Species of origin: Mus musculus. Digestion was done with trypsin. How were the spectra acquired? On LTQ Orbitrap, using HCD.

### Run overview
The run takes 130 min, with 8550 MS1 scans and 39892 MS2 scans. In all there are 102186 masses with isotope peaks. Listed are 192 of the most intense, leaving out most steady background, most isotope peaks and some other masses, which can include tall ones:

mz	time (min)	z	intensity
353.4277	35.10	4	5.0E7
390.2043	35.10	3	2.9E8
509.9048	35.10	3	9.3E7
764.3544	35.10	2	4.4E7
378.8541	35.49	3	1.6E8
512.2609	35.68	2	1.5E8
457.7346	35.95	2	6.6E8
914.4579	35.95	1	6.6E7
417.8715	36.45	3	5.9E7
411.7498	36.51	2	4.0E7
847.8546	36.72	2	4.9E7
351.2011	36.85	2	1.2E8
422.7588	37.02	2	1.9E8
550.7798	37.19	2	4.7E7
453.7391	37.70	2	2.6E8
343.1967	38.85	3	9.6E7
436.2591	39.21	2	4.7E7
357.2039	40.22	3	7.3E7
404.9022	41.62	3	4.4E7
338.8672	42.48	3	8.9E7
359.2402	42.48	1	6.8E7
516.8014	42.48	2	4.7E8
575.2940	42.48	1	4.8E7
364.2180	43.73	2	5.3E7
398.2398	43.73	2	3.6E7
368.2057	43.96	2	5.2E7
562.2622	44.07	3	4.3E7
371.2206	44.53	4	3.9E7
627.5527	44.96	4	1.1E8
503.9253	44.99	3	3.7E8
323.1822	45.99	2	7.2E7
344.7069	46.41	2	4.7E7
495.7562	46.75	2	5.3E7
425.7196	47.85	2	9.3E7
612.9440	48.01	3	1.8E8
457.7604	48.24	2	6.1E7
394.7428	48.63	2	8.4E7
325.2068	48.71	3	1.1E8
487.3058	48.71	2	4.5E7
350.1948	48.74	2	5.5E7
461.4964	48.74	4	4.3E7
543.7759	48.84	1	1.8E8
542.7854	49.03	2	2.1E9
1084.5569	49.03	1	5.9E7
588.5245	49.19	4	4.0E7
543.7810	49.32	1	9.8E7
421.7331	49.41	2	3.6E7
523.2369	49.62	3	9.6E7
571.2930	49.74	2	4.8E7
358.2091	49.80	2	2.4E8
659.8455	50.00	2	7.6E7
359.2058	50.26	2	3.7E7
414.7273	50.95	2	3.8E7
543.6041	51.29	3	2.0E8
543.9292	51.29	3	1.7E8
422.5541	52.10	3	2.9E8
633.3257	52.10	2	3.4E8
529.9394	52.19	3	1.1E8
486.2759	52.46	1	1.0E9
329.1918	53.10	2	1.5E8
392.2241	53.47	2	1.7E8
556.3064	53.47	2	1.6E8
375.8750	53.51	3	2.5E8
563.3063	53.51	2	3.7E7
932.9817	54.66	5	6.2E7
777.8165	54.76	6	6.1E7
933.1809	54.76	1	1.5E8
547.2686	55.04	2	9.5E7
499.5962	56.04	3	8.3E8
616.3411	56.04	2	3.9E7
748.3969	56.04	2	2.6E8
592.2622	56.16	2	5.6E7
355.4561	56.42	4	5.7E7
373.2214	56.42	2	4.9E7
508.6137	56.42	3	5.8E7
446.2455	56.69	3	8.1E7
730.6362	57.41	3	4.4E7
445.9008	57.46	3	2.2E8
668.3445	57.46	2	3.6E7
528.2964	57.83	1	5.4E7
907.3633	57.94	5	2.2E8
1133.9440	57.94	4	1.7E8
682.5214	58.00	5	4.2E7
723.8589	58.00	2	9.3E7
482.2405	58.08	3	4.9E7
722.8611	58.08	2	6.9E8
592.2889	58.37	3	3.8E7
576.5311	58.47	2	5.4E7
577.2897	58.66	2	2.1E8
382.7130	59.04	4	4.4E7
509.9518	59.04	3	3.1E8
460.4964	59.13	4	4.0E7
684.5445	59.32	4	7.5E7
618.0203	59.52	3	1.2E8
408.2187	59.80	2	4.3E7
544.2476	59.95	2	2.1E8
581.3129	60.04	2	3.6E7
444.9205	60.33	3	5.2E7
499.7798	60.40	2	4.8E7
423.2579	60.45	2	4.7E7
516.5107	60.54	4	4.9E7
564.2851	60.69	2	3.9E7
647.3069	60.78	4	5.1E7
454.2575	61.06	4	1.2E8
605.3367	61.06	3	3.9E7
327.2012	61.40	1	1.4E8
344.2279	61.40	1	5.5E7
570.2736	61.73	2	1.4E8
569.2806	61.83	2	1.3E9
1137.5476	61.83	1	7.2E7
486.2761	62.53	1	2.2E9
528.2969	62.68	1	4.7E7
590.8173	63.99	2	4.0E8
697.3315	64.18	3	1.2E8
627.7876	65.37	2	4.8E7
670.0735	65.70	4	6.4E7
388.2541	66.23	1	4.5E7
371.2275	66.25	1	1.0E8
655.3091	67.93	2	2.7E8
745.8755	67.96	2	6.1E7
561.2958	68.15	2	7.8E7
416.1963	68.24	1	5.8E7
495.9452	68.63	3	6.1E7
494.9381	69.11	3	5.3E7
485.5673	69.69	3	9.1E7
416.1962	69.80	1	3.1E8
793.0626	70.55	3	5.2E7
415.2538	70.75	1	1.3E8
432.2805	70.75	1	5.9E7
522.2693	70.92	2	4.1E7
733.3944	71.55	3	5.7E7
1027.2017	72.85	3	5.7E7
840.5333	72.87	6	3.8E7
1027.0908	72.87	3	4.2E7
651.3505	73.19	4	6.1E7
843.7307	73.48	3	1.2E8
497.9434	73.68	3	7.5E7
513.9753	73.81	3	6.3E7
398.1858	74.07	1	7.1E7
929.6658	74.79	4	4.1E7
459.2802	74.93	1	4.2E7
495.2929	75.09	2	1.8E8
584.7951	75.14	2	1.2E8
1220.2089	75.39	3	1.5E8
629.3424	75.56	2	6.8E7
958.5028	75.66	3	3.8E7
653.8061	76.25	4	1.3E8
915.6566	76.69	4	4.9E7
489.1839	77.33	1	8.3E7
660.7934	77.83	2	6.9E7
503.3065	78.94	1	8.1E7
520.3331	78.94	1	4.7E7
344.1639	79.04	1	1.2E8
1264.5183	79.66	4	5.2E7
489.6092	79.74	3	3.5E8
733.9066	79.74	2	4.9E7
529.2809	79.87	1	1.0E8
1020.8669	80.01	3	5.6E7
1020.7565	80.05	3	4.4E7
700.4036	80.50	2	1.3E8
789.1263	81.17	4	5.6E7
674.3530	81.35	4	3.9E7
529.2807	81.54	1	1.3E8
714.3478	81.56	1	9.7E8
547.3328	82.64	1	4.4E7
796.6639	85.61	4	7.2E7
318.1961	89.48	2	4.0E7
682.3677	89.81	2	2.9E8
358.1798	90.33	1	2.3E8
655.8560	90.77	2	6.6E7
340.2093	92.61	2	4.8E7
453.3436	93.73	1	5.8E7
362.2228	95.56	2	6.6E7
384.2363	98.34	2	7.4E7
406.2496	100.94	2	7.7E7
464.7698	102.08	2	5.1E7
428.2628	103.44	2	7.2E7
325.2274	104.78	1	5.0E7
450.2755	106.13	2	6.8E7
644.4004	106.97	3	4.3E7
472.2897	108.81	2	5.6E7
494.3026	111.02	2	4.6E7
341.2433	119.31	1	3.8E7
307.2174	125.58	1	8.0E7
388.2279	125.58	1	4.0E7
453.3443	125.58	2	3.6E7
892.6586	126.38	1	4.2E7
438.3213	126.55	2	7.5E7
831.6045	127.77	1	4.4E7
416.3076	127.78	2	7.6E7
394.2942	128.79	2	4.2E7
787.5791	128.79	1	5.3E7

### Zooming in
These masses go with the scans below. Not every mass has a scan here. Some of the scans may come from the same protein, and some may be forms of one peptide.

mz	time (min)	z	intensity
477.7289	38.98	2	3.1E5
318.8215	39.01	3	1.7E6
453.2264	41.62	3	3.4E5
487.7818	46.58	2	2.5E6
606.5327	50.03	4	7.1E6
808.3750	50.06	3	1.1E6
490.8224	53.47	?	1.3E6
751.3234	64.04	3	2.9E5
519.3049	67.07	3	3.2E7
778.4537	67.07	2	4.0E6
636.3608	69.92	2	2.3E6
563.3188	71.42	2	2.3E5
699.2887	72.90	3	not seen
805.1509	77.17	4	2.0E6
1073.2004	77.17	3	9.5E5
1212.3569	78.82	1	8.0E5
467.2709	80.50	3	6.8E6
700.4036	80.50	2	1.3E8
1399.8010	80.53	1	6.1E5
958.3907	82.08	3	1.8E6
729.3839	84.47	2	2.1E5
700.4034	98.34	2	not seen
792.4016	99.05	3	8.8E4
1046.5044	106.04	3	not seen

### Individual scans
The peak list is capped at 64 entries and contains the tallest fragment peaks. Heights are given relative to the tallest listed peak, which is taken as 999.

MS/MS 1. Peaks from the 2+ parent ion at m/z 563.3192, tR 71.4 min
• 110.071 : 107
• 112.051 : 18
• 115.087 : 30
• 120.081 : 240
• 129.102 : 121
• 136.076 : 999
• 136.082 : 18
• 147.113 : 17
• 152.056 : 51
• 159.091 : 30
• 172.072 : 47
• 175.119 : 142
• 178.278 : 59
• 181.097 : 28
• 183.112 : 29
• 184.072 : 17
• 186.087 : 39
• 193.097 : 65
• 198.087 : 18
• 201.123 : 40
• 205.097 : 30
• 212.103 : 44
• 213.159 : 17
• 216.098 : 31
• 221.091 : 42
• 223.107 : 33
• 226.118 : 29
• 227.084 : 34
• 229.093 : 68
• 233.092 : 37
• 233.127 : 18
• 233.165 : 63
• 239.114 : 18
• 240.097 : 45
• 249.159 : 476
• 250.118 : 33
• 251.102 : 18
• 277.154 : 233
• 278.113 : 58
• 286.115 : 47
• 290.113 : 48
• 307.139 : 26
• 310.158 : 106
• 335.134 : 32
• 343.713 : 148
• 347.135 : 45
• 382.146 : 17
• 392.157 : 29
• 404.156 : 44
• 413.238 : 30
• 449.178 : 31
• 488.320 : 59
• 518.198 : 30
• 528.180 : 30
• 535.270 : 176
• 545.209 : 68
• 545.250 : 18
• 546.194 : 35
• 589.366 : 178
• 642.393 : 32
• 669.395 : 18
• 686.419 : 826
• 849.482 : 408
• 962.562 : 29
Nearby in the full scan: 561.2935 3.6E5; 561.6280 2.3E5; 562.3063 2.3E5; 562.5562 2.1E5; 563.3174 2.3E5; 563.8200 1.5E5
Fragment assignments:
- 175.119: y1
- 488.320: y4
- 589.366: y5
- 686.419: y6
- 343.713: y6++
- 849.482: y7
- 962.562: y8
- 277.154: b2
- 669.395: y6-NH3
- 249.159: a2
- 213.159: internal-LV
- 413.238: internal-PTTL
- 136.076: immonium Y
Best match: YLYPTTLVR
P(correct): 0.99
From: Kinesin-like protein KIF11 (Kif11, Q6P9P6)

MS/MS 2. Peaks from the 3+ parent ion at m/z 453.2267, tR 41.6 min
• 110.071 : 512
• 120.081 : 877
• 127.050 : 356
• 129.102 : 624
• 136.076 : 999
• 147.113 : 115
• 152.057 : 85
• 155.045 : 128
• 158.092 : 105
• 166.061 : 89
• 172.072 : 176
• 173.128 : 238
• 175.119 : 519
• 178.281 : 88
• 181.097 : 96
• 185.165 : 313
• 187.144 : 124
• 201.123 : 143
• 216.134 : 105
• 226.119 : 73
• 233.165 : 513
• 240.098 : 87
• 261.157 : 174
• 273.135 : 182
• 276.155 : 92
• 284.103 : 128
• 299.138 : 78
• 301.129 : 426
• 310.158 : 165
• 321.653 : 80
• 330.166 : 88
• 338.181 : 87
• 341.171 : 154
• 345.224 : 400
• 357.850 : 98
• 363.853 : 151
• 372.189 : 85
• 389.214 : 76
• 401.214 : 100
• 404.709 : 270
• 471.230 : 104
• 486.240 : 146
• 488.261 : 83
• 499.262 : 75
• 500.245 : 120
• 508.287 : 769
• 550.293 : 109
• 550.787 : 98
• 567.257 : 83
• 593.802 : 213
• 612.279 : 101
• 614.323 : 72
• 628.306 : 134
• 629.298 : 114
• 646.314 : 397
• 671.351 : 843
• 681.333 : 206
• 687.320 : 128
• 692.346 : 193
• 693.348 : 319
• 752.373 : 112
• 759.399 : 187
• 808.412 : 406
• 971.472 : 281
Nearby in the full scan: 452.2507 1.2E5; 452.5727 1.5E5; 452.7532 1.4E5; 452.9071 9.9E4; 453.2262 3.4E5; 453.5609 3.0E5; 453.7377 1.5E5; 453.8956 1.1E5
Fragment assignments:
- 175.119: y1
- 345.224: y3
- 508.287: y4
- 671.351: y5
- 808.412: y6
- 404.709: y6++
- 971.472: y7
- 486.240: y7++
- 593.802: y9++
- 172.072: b2
- 687.320: b6
- 158.092: y1-NH3
- 155.045: b2-NH3
- 216.134: internal-SK
- 273.135: internal-YH-CO
- 301.129: internal-YH
- 110.071: immonium H
- 136.076: immonium Y
Best match: GNSKYHYYGIR
P(correct): 0.50
Alternatives: GNSKYHYYGLR (0.50)
The sequence fits with Ile and with Leu.
From: DNA-binding protein RFX2 (Rfx2, P48379) (or a close relative)

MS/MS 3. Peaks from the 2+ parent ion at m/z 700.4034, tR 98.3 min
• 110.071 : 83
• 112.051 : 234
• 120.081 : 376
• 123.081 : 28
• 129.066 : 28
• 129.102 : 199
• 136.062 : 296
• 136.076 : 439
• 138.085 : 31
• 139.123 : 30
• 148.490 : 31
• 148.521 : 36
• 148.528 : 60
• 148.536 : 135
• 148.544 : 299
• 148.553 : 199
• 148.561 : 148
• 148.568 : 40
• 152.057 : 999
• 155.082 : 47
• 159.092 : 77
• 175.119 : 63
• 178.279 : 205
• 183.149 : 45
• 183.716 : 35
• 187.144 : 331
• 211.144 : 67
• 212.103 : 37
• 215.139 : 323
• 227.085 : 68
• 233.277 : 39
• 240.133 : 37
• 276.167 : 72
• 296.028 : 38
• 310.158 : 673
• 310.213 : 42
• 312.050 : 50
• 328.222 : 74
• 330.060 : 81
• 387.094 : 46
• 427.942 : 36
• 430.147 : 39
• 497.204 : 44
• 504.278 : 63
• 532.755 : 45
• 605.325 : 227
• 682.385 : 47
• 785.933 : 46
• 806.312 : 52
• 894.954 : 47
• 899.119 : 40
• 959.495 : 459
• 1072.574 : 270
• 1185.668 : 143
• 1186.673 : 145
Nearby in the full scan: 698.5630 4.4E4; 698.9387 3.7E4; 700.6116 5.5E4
Fragment assignments:
- 175.119: y1
- 276.167: y2
- 504.278: y4
- 605.325: y5
- 959.495: y6
- 1072.574: y7
- 1185.668: y8
- 215.139: b2
- 328.222: b3
- 310.213: b3-H2O
- 187.144: a2
- 1186.673: y8 isotope
Best match: TLLIK[+226.0776]TVETR
P(correct): 0.90
From: Vimentin (Vim, P20152)

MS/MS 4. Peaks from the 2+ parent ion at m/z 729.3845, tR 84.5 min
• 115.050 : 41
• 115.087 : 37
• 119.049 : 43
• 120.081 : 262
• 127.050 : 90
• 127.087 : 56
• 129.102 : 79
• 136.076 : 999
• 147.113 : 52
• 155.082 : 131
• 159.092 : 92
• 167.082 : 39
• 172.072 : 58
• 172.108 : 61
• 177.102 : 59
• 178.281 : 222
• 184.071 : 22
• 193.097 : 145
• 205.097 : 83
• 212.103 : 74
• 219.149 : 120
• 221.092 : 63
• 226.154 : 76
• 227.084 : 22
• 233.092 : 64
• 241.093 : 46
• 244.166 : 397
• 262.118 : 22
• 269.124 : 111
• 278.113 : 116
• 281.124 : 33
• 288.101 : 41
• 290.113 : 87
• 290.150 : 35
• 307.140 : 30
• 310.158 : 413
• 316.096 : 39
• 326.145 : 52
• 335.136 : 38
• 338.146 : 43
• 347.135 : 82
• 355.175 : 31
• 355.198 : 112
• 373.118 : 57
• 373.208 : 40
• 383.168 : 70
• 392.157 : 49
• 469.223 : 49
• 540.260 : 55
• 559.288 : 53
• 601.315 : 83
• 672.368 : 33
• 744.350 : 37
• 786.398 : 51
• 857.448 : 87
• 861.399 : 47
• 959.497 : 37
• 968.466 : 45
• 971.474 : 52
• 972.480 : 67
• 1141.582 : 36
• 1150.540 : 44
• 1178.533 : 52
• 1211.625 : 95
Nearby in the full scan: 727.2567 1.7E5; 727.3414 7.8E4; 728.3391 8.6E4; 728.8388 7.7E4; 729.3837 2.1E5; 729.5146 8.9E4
Fragment assignments:
- 147.113: y1
- 244.166: y2
- 373.208: y3
- 559.288: y4
- 672.368: y5
- 857.448: y7
- 1211.625: y8
- 601.315: b3
- 786.398: b5
- 129.102: y1-H2O
- 226.154: y2-H2O
- 355.198: y3-H2O
- 219.149: a2
- 540.260: internal-K[+226.0776]NA
- 120.081: immonium F
- 159.092: immonium W
Best match: FVK[+226.0776]NALWEPK
P(correct): 0.90
From: Nuclear nucleic acid-binding protein C1D (C1d, O35473)

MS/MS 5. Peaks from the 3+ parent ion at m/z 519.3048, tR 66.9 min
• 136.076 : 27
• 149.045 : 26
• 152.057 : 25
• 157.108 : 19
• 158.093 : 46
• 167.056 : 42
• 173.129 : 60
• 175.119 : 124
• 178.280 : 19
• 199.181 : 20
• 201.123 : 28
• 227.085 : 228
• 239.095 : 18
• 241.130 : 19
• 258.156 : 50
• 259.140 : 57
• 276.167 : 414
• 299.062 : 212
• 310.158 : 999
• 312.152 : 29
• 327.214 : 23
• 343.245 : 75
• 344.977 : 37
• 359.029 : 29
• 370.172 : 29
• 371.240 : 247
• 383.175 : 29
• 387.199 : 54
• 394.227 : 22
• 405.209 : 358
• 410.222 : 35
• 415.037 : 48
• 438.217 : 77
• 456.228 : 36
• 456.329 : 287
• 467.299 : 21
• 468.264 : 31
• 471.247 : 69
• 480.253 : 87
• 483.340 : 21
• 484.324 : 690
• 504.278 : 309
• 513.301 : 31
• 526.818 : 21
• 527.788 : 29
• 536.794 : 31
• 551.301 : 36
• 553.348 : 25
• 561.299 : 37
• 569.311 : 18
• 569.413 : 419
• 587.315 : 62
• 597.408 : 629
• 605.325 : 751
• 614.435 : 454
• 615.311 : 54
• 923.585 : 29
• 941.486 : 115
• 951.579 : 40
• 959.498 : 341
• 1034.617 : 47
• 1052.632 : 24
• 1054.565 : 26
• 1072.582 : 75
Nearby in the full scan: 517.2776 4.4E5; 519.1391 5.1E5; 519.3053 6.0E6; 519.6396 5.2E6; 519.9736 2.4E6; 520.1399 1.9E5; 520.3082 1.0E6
Relative to scan 3, the neutral mass is about 156.10 Da heavier. Shared peaks include scan 3's y1, y2, y4, y5, y6 and y7. Shifted by that mass: that scan's b2 to 371.240 (b3 here), b3 to 484.324 (b4 here).
Fragment assignments:
- 175.119: y1
- 276.167: y2
- 405.209: y3
- 504.278: y4
- 605.325: y5
- 959.498: y6
- 480.253: y6++
- 1072.582: y7
- 536.794: y7++
- 258.156: b2
- 371.240: b3
- 484.324: b4
- 597.408: b5
- 951.579: b6
- 1052.632: b7
- 526.818: b7++
- 157.108: y1-H2O
- 158.093: y1-NH3
- 259.140: y2-NH3
- 387.199: y3-H2O
- 587.315: y5-H2O
- 941.486: y6-H2O
- 471.247: y6-H2O++
- 1054.565: y7-H2O
- 527.788: y7-H2O++
- 241.130: b2-NH3
- 467.299: b4-NH3
- 1034.617: b7-H2O
- 343.245: a3
- 456.329: a4
- 569.413: a5
- 923.585: a6
- 513.301: parent-H2O+++
- 173.129: internal-TV-CO
- 201.123: internal-TV
- 438.217: internal-K[+226.0776]T-H2O
- 456.228: internal-K[+226.0776]T
- 468.264: internal-IK[+226.0776]
- 551.301: internal-IK[+226.0776]T-H2O
- 569.311: internal-IK[+226.0776]T
Best match: RTLLIK[+226.0776]TVETR
P(correct): 0.90
From: Vimentin (Vim, P20152)

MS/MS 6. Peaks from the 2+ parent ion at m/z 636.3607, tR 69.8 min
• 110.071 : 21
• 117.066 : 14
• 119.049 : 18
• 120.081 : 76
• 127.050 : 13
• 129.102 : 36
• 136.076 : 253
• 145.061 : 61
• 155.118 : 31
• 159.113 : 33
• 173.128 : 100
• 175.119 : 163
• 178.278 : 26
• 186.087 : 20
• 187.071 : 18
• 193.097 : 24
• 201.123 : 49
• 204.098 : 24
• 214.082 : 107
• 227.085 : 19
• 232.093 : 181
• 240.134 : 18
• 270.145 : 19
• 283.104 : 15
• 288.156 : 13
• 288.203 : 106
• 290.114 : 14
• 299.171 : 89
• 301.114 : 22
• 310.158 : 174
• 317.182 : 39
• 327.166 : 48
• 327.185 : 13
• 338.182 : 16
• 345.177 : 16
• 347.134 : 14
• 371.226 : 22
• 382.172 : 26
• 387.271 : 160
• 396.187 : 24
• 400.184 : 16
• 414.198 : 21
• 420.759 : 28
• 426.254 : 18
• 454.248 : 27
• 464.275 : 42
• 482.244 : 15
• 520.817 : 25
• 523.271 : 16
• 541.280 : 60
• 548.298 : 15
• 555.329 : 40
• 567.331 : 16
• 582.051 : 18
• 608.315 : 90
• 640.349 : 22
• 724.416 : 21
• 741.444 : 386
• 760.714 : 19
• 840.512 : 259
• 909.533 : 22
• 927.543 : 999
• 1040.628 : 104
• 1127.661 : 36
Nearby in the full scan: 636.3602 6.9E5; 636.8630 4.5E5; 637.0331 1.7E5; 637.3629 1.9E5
Fragment assignments:
- 175.119: y1
- 288.203: y2
- 387.271: y3
- 741.444: y4
- 840.512: y5
- 420.759: y5++
- 927.543: y6
- 464.275: y6++
- 1040.628: y7
- 520.817: y7++
- 1127.661: y8
- 145.061: b2
- 232.093: b3
- 345.177: b4
- 724.416: y4-NH3
- 909.533: y6-H2O
- 555.329: y8-H2O++
- 127.050: b2-H2O
- 214.082: b3-H2O
- 327.166: b4-H2O
- 414.198: b5-H2O
- 117.066: a2
- 204.098: a3
- 317.182: a4
- 173.128: internal-SI-CO
- 201.123: internal-SI
- 270.145: internal-SIS-H2O
- 288.156: internal-SIS
- 426.254: internal-VK[+226.0776]-CO
- 454.248: internal-VK[+226.0776]
- 523.271: internal-SVK[+226.0776]-H2O
- 541.280: internal-SVK[+226.0776]
- 567.331: internal-K[+226.0776]VI
- 640.349: internal-SVK[+226.0776]V
Best match: SGSISVK[+226.0776]VIR
P(correct): 0.90
From: Arginine/serine-rich protein PNISR (Pnisr, A2AJT4)

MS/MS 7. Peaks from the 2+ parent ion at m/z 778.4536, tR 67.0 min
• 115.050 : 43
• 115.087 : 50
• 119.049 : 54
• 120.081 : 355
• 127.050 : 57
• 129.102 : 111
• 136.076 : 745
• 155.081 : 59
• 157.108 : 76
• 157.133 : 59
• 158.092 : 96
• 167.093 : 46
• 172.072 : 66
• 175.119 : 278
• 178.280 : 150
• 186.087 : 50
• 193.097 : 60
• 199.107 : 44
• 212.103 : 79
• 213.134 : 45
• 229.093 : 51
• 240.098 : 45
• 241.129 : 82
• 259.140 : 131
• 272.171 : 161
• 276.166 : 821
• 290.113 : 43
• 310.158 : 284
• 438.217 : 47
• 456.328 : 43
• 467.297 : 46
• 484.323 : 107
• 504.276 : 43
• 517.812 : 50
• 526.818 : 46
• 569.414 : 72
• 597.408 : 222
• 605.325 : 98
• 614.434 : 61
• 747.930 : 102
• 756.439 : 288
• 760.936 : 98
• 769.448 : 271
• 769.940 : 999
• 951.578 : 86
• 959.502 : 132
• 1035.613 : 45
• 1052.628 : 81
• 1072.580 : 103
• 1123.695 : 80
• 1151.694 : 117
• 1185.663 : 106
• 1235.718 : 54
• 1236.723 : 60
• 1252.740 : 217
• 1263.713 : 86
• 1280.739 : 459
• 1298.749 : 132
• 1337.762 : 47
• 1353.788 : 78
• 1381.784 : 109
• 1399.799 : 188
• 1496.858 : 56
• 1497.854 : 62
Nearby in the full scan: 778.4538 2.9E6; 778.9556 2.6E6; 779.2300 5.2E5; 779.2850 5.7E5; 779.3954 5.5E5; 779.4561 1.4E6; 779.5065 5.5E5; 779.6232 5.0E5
The same neutral mass as scan 5, at another charge and at about the same time. The peaks in common include that scan's b7, b7++, y1, y2, y4, y5, y6 and y7.
Fragment assignments:
- 175.119: y1
- 276.166: y2
- 504.276: y4
- 605.325: y5
- 959.502: y6
- 1072.580: y7
- 1185.663: y8
- 1298.749: y9
- 1399.799: y10
- 484.323: b4
- 597.408: b5
- 951.578: b6
- 1052.628: b7
- 526.818: b7++
- 1151.694: b8
- 1280.739: b9
- 1381.784: b10
- 157.108: y1-H2O
- 158.092: y1-NH3
- 259.140: y2-NH3
- 241.129: b2-NH3
- 467.297: b4-NH3
- 517.812: b7-H2O++
- 1263.713: b9-NH3
- 456.328: a4
- 569.414: a5
- 1123.695: a8
- 1252.740: a9
- 1353.788: a10
- 769.448: parent-H2O++
- 769.940: parent-NH3++
Best match: RTLLIK[+226.0776]TVETR
P(correct): 0.90
From: Vimentin (Vim, P20152)

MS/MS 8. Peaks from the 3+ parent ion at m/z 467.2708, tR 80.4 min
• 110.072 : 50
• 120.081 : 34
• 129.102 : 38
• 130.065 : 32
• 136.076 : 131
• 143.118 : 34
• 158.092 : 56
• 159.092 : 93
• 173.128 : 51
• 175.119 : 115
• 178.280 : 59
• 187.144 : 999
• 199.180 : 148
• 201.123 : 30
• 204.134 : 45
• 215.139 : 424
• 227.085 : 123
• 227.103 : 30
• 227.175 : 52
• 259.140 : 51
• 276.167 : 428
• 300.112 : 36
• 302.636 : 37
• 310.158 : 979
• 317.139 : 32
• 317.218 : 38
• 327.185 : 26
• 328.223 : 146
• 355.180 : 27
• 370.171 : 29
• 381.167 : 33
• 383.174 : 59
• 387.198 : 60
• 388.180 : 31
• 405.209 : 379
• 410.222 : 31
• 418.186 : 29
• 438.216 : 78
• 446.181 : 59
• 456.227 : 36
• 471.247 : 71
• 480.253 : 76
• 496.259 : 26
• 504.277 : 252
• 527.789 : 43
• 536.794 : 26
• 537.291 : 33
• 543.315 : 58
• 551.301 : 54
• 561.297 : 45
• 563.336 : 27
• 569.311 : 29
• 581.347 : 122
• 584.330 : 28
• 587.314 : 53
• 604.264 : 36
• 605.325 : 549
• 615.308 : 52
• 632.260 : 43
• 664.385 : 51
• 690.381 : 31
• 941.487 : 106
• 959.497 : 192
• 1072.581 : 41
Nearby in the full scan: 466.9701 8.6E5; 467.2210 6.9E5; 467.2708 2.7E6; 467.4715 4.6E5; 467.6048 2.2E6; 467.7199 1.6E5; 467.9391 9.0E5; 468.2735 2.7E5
The same neutral mass as scan 3, in a different charge state, but 18 min earlier. The peaks in common include scan 3's b2, b3, y1, y2, y4, y5, y6 and y7.
Fragment assignments:
- 175.119: y1
- 276.167: y2
- 405.209: y3
- 504.277: y4
- 605.325: y5
- 959.497: y6
- 480.253: y6++
- 1072.581: y7
- 536.794: y7++
- 215.139: b2
- 328.223: b3
- 158.092: y1-NH3
- 259.140: y2-NH3
- 387.198: y3-H2O
- 388.180: y3-NH3
- 587.314: y5-H2O
- 941.487: y6-H2O
- 471.247: y6-H2O++
- 527.789: y7-H2O++
- 584.330: y8-H2O++
- 187.144: a2
- 173.128: internal-TV-CO
- 199.180: internal-LL-CO
- 201.123: internal-TV
- 227.175: internal-LL
- 438.216: internal-K[+226.0776]T-H2O
- 456.227: internal-K[+226.0776]T
- 551.301: internal-IK[+226.0776]T-H2O
- 569.311: internal-IK[+226.0776]T
- 581.347: internal-LIK[+226.0776]
- 537.291: y7++ isotope
Best match: TLLIK[+226.0776]TVETR
P(correct): 0.90
From: Vimentin (Vim, P20152)

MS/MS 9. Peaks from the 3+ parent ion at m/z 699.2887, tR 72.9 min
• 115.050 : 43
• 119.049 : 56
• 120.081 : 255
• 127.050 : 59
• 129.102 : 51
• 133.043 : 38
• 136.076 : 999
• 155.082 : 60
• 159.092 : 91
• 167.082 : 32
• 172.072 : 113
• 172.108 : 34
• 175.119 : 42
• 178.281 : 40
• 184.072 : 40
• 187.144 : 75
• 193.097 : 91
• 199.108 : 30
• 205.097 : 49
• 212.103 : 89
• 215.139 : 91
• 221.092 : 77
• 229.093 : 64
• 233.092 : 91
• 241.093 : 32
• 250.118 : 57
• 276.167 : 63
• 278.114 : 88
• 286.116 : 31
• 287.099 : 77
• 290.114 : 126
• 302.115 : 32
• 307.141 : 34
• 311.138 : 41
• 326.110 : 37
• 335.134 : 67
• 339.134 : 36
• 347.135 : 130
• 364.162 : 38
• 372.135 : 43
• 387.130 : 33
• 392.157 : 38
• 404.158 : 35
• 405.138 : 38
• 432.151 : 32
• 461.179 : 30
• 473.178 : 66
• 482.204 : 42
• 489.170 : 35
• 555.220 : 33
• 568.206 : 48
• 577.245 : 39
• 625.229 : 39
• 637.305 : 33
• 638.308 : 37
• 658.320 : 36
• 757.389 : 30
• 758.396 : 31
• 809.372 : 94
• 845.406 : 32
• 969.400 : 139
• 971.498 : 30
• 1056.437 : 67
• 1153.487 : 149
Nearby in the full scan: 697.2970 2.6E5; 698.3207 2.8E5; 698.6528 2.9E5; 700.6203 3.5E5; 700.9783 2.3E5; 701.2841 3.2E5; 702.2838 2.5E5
Fragment assignments:
- 175.119: y1
- 638.308: y5
- 809.372: y7
- 969.400: y8
- 1056.437: y9
- 1153.487: y10
- 577.245: y10++
- 172.072: b2
- 287.099: b3
- 473.178: b4
- 555.220: b5-NH3
- 372.135: internal-C[+57.0215]PN
- 120.081: immonium F
- 133.043: immonium C(cam)
- 159.092: immonium W
Best match: NGDWVC[+57.0215]PNPSC[+57.0215]GNMNFAR
P(correct): 0.99
From: TAF15 RNA polymerase II, TATA box binding protein (TBP)-associated factor (Taf15, Q8BQ46)

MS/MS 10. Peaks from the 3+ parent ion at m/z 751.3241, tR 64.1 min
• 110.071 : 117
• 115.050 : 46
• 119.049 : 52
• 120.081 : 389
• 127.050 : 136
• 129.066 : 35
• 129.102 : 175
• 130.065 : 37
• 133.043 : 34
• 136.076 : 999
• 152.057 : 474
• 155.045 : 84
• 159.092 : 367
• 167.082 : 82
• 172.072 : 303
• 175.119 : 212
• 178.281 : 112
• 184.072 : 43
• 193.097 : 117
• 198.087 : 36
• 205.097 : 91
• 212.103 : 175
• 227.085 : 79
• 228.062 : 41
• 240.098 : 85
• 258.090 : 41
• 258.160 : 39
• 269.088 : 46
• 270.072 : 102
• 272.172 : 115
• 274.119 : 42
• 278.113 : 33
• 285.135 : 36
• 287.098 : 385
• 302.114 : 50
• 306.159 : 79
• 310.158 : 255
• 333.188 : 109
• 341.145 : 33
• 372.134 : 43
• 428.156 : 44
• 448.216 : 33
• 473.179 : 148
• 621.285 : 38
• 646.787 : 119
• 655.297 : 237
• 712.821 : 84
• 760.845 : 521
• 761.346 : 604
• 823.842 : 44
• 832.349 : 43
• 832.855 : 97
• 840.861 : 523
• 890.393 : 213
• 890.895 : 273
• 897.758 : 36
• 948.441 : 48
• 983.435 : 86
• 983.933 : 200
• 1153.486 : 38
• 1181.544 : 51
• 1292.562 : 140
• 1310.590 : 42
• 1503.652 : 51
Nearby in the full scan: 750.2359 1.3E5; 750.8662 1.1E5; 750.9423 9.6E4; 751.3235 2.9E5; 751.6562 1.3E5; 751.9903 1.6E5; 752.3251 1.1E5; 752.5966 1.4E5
Against scan 9, this peptide measures about 156.11 Da heavier. The peaks in common include that scan's b2, b3, b4 and y1. Moved by the same mass, divided by the ion's charge: scan 9's y10++ to 655.297 (y11++ here).
Fragment assignments:
- 175.119: y1
- 655.297: y11++
- 760.845: y13++
- 840.861: y14++
- 890.393: y15++
- 983.435: y16++
- 172.072: b2
- 287.098: b3
- 473.179: b4
- 948.441: y8-NH3
- 1292.562: y11-NH3
- 646.787: y11-NH3++
- 1503.652: y13-NH3
- 832.349: y14-NH3++
- 155.045: b2-NH3
- 269.088: b3-H2O
- 270.072: b3-NH3
- 212.103: internal-PN
- 258.090: internal-C[+57.0215]P
- 274.119: internal-DW-CO
- 302.114: internal-DW
- 372.134: internal-C[+57.0215]PN
- 120.081: immonium F
- 133.043: immonium C(cam)
- 159.092: immonium W
- 761.346: y13++ isotope
- 890.895: y15++ isotope
- 983.933: y16++ isotope
Best match: NGDWVC[+57.0215]PNPSC[+57.0215]GNMNFARR
P(correct): 0.90
From: TAF15 RNA polymerase II, TATA box binding protein (TBP)-associated factor (Taf15, Q8BQ46)

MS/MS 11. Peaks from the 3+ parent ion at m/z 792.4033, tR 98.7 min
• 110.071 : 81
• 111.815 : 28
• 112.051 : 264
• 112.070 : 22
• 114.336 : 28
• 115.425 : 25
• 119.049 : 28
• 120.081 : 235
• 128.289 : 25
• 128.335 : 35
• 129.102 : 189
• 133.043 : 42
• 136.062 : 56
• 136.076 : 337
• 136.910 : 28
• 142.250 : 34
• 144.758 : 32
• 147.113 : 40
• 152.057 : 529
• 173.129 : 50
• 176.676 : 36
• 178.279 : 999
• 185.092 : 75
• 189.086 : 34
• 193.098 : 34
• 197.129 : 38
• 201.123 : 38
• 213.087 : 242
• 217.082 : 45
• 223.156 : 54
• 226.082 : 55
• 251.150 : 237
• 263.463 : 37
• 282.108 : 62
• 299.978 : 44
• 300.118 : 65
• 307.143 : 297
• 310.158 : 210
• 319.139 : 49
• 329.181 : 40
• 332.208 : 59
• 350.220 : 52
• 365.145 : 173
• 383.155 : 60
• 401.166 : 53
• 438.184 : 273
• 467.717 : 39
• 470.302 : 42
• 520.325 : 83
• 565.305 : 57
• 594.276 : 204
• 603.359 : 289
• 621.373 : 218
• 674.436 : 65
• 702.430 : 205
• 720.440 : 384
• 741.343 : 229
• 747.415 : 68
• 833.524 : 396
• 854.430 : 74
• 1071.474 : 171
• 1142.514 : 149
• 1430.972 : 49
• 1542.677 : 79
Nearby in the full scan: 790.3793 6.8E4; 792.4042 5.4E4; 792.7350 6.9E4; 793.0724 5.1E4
Fragment assignments:
- 147.113: y1
- 307.143: y2
- 438.184: y3
- 594.276: y5
- 741.343: y6
- 854.430: y7
- 1071.474: y9
- 1142.514: y10
- 1542.677: y14
- 251.150: b2
- 350.220: b3
- 520.325: b5
- 621.373: b6
- 720.440: b7
- 833.524: b8
- 129.102: y1-H2O
- 332.208: b3-H2O
- 603.359: b6-H2O
- 702.430: b7-H2O
- 223.156: a2
- 173.129: internal-TV-CO
- 185.092: internal-PD-CO
- 189.086: internal-ST
- 201.123: internal-TV
- 213.087: internal-PD
- 282.108: internal-PDS-H2O
- 300.118: internal-PDS
- 401.166: internal-PDST
- 110.071: immonium H
- 120.081: immonium F
- 133.043: immonium C(cam)
Best match: HLVGLTVIPDSTAGC[+57.0215]IFGVMC[+57.0215]K
P(correct): 0.99
From: Testis-expressed protein 10 (Tex10, Q3URQ0)

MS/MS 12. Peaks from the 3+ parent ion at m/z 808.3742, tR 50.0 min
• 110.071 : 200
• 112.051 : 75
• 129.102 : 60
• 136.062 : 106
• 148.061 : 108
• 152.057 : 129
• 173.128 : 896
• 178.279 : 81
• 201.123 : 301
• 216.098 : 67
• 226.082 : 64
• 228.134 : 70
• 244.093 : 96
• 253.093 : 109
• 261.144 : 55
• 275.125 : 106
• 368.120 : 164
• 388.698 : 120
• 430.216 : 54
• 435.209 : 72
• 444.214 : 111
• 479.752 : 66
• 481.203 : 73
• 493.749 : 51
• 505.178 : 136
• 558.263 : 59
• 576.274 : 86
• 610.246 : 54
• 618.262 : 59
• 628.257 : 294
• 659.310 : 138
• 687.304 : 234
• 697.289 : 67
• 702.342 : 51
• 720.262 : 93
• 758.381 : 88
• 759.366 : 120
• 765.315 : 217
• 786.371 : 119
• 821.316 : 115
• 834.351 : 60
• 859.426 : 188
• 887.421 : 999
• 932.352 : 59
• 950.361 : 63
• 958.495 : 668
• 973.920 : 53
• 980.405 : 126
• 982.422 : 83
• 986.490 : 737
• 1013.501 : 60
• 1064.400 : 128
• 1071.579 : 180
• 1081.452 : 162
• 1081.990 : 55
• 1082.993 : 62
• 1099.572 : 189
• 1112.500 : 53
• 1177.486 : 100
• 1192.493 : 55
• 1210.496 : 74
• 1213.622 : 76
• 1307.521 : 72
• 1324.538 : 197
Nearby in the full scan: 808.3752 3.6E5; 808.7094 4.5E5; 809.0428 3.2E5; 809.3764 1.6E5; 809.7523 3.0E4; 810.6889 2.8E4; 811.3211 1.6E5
Fragment assignments:
- 148.061: y1
- 261.144: y2
- 628.257: y5
- 765.315: y6
- 980.405: y8
- 1081.452: y9
- 1210.496: y10
- 1324.538: y11
- 201.123: b2
- 702.342: b6
- 759.366: b7
- 887.421: b8
- 444.214: b8++
- 986.490: b9
- 493.749: b9++
- 1099.572: b10
- 1213.622: b11
- 1081.990: b19++
- 610.246: y5-H2O
- 1192.493: y10-H2O
- 1307.521: y11-NH3
- 435.209: b8-H2O++
- 173.128: a2
- 859.426: a8
- 958.495: a9
- 1071.579: a10
- 216.098: internal-SQ
- 226.082: internal-NE-H2O
- 228.134: internal-QV
- 244.093: internal-NE
- 253.093: internal-HD
- 275.125: internal-HH
- 368.120: internal-HDD
- 481.203: internal-HDDL
- 505.178: internal-HHDD
- 110.071: immonium H
Best match: TVETRDGQVINETSQHHDDLE
P(correct): 0.99
From: Vimentin (Vim, P20152)

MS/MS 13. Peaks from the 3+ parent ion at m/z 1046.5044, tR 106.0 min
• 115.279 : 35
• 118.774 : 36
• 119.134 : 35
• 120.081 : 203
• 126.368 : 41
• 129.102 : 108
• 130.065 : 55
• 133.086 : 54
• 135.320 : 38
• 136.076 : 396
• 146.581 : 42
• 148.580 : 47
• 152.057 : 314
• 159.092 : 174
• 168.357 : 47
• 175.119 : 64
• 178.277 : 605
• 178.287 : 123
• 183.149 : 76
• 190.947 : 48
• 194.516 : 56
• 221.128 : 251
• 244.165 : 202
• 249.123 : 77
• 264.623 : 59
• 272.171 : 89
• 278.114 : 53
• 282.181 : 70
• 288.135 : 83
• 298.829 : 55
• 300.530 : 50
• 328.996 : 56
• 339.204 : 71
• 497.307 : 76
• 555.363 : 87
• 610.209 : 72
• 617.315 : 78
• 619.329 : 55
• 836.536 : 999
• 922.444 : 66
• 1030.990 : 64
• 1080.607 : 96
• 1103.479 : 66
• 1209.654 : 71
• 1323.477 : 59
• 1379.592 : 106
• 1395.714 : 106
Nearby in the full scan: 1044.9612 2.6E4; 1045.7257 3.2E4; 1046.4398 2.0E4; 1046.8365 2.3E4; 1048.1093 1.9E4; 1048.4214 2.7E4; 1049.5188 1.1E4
Fragment assignments:
- 175.119: y1
- 272.171: y2
- 555.363: y5
- 836.536: y8
- 1080.607: y10
- 1209.654: y11
- 1395.714: y12
- 249.123: b2
- 1379.592: b12
- 221.128: a2
- 282.181: internal-PLA
- 288.135: internal-TW
- 339.204: internal-PLAG
- 120.081: immonium F
- 136.076: immonium Y
- 159.092: immonium W
Best match: TFTMEGERSPNEVYTWEEDPLAGIIPR
P(correct): 0.90
From: Kinesin-like protein KIF11 (Kif11, Q6P9P6)

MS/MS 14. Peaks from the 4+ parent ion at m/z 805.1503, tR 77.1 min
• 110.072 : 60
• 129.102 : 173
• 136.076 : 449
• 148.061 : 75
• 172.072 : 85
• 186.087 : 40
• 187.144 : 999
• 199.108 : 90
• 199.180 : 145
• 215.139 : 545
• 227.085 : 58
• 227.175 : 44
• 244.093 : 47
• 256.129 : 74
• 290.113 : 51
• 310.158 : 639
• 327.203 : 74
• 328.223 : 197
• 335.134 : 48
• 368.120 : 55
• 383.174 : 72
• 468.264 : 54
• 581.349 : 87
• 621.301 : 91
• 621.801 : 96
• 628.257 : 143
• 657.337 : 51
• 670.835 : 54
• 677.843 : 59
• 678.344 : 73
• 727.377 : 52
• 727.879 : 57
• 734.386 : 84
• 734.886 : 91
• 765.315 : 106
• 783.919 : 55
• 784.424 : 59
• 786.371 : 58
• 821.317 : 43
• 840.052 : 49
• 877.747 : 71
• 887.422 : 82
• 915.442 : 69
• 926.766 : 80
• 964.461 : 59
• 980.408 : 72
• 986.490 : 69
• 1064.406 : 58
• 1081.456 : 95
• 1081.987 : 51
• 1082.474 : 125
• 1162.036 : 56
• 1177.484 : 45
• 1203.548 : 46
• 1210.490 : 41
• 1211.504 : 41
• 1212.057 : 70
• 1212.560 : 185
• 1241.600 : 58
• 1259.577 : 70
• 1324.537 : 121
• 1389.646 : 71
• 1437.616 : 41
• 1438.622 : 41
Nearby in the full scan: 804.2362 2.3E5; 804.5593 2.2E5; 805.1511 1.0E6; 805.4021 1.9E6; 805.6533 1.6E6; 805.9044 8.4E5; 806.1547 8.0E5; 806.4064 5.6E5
Fragment assignments:
- 148.061: y1
- 628.257: y5
- 765.315: y6
- 980.408: y8
- 1081.456: y9
- 1210.490: y10
- 1324.537: y11
- 1437.616: y12
- 1212.057: y21++
- 215.139: b2
- 328.223: b3
- 986.490: b24+++
- 1203.548: y21-NH3++
- 187.144: a2
- 327.203: internal-VIN
- 368.120: internal-HDD
- 581.349: internal-LIK[+226.0776]
- 110.072: immonium H
- 1212.560: y21++ isotope
- 1438.622: y12 isotope
Best match: TLLIK[+226.0776]TVETRDGQVINETSQHHDDLE
P(correct): 0.40
From: Vimentin (Vim, P20152), if the peptide is right

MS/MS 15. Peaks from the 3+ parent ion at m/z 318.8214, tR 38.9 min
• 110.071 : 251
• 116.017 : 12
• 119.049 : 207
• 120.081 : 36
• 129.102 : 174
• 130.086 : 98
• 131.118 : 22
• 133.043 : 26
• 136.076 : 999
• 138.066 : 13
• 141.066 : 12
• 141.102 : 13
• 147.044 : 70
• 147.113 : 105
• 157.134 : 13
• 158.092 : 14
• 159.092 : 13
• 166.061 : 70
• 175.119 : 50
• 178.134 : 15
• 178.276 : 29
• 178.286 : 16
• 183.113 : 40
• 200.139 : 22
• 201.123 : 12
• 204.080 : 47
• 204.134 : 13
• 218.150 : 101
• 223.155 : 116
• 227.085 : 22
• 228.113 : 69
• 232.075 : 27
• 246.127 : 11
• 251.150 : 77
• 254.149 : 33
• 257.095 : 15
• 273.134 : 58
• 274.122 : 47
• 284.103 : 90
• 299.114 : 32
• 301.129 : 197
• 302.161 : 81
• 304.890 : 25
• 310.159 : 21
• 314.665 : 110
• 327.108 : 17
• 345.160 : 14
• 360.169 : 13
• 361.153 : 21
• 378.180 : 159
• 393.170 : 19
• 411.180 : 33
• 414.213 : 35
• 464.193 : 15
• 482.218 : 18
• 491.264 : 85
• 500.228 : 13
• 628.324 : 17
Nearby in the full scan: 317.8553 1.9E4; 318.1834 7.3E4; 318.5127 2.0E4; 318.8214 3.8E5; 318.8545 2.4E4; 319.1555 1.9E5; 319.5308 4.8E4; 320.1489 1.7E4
Fragment assignments:
- 147.113: y1
- 218.150: y2
- 378.180: y3
- 491.264: y4
- 628.324: y5
- 314.665: y5++
- 464.193: b3
- 129.102: y1-H2O
- 130.086: y1-NH3
- 200.139: y2-H2O
- 201.123: y2-NH3
- 360.169: y3-H2O
- 361.153: y3-NH3
- 204.080: internal-C[+57.0215]A-CO
- 223.155: internal-HI-CO
- 232.075: internal-C[+57.0215]A
- 246.127: internal-IC[+57.0215]-CO
- 251.150: internal-HI
- 273.134: internal-YH-CO
- 274.122: internal-IC[+57.0215]
- 301.129: internal-YH
- 345.160: internal-IC[+57.0215]A
- 411.180: internal-HIC[+57.0215]
- 414.213: internal-YHI
- 482.218: internal-HIC[+57.0215]A
- 110.071: immonium H
- 133.043: immonium C(cam)
- 136.076: immonium Y
Best match: YYHIC[+57.0215]AK
P(correct): 0.99
From: DNA methyltransferase 1-associated protein 1 (Dmap1, Q9JI44)

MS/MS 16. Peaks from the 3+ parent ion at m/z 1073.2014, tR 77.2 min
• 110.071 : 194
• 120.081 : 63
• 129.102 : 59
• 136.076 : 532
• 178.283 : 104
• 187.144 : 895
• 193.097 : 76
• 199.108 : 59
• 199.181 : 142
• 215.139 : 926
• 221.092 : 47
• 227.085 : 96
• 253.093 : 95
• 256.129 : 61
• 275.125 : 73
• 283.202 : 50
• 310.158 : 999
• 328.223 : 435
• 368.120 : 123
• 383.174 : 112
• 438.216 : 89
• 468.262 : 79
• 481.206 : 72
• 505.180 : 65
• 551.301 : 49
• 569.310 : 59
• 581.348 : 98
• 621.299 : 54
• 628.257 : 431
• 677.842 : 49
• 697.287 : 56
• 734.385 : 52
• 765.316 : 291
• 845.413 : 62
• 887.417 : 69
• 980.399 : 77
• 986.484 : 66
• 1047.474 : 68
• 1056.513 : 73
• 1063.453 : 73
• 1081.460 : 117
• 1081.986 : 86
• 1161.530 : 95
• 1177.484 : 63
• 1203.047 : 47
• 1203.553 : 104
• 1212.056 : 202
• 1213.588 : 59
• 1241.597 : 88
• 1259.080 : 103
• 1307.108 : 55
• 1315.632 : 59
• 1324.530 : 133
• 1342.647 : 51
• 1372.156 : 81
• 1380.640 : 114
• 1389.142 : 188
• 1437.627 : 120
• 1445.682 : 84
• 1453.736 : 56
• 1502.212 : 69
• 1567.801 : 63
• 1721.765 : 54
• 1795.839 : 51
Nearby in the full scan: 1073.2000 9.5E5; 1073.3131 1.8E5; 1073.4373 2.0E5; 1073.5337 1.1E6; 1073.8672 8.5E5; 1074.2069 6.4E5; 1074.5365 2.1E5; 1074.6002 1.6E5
Against scan 8, this peptide measures about 1817.79 Da heavier. Shared peaks include scan 8's b2 and b3. Shifted by that mass, divided by the ion's charge: that scan's y6++ to 1389.142 (y22++ here), y7++ to 1445.682 (y23++ here).
Fragment assignments:
- 628.257: y5
- 765.316: y6
- 980.399: y8
- 1081.460: y9
- 1324.530: y11
- 1437.627: y12
- 1721.765: y15
- 1047.474: y18++
- 1161.530: y20++
- 1212.056: y21++
- 1389.142: y22++
- 1445.682: y23++
- 1502.212: y24++
- 215.139: b2
- 328.223: b3
- 1063.453: y9-H2O
- 1203.047: y21-H2O++
- 1203.553: y21-NH3++
- 1380.640: y22-NH3++
- 187.144: a2
- 253.093: internal-HD
- 275.125: internal-HH
- 368.120: internal-HDD
- 468.262: internal-IK[+226.0776]
- 481.206: internal-HDDL
- 505.180: internal-HHDD
- 551.301: internal-IK[+226.0776]T-H2O
- 569.310: internal-IK[+226.0776]T
- 581.348: internal-LIK[+226.0776]
- 110.071: immonium H
Best match: TLLIK[+226.0776]TVETRDGQVINETSQHHDDLE
P(correct): 0.90
From: Vimentin (Vim, P20152)

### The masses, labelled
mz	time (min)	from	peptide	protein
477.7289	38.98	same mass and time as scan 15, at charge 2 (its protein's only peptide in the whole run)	YYHIC[+57.0215]AK	Dmap1 (rests on one peptide)
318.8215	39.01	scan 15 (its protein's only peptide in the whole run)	YYHIC[+57.0215]AK	Dmap1 (rests on one peptide)
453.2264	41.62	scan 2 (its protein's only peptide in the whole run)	GNSKYHYYGIR (I or L uncertain)	Rfx2 (or a close relative) (rests on one peptide)
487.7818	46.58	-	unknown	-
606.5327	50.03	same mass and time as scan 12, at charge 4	TVETRDGQVINETSQHHDDLE	Vim
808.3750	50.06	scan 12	TVETRDGQVINETSQHHDDLE	Vim
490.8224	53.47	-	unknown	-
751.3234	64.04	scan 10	NGDWVC[+57.0215]PNPSC[+57.0215]GNMNFARR	Taf15
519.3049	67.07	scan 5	RTLLIK[+226.0776]TVETR	Vim
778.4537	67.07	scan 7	RTLLIK[+226.0776]TVETR	Vim
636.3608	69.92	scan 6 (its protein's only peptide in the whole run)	SGSISVK[+226.0776]VIR	Pnisr (rests on one peptide)
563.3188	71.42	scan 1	YLYPTTLVR	Kif11
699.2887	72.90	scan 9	NGDWVC[+57.0215]PNPSC[+57.0215]GNMNFAR	Taf15
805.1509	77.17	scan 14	TLLIK[+226.0776]TVETRDGQVINETSQHHDDLE (only a guess)	Vim, if the peptide is right
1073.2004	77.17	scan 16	TLLIK[+226.0776]TVETRDGQVINETSQHHDDLE	Vim
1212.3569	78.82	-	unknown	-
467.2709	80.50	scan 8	TLLIK[+226.0776]TVETR	Vim
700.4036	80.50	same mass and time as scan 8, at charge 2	TLLIK[+226.0776]TVETR	Vim
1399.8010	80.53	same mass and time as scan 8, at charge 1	TLLIK[+226.0776]TVETR	Vim
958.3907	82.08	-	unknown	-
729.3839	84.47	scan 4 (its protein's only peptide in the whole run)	FVK[+226.0776]NALWEPK	C1d (rests on one peptide)
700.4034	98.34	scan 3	TLLIK[+226.0776]TVETR	Vim
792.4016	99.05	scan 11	HLVGLTVIPDSTAGC[+57.0215]IFGVMC[+57.0215]K	Tex10
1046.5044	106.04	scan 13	TFTMEGERSPNEVYTWEEDPLAGIIPR	Kif11

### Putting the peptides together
- Scans 1 and 13: 2 peptides of Kinesin-like protein KIF11 (Kif11, Q6P9P6). These scans cover residues 111-137 and 931-939 of its 1052 residues.
- Scans 3, 5, 7, 8, 12 and 16: 4 peptides of Vimentin (Vim, P20152). These scans cover residues 440-466 of its 466 residues. Scan 14 may belong here too.
- Scans 9 and 10: 2 peptides of TAF15 RNA polymerase II, TATA box binding protein (TBP)-associated factor (Taf15, Q8BQ46). These scans cover residues 353-371 of its 557 residues.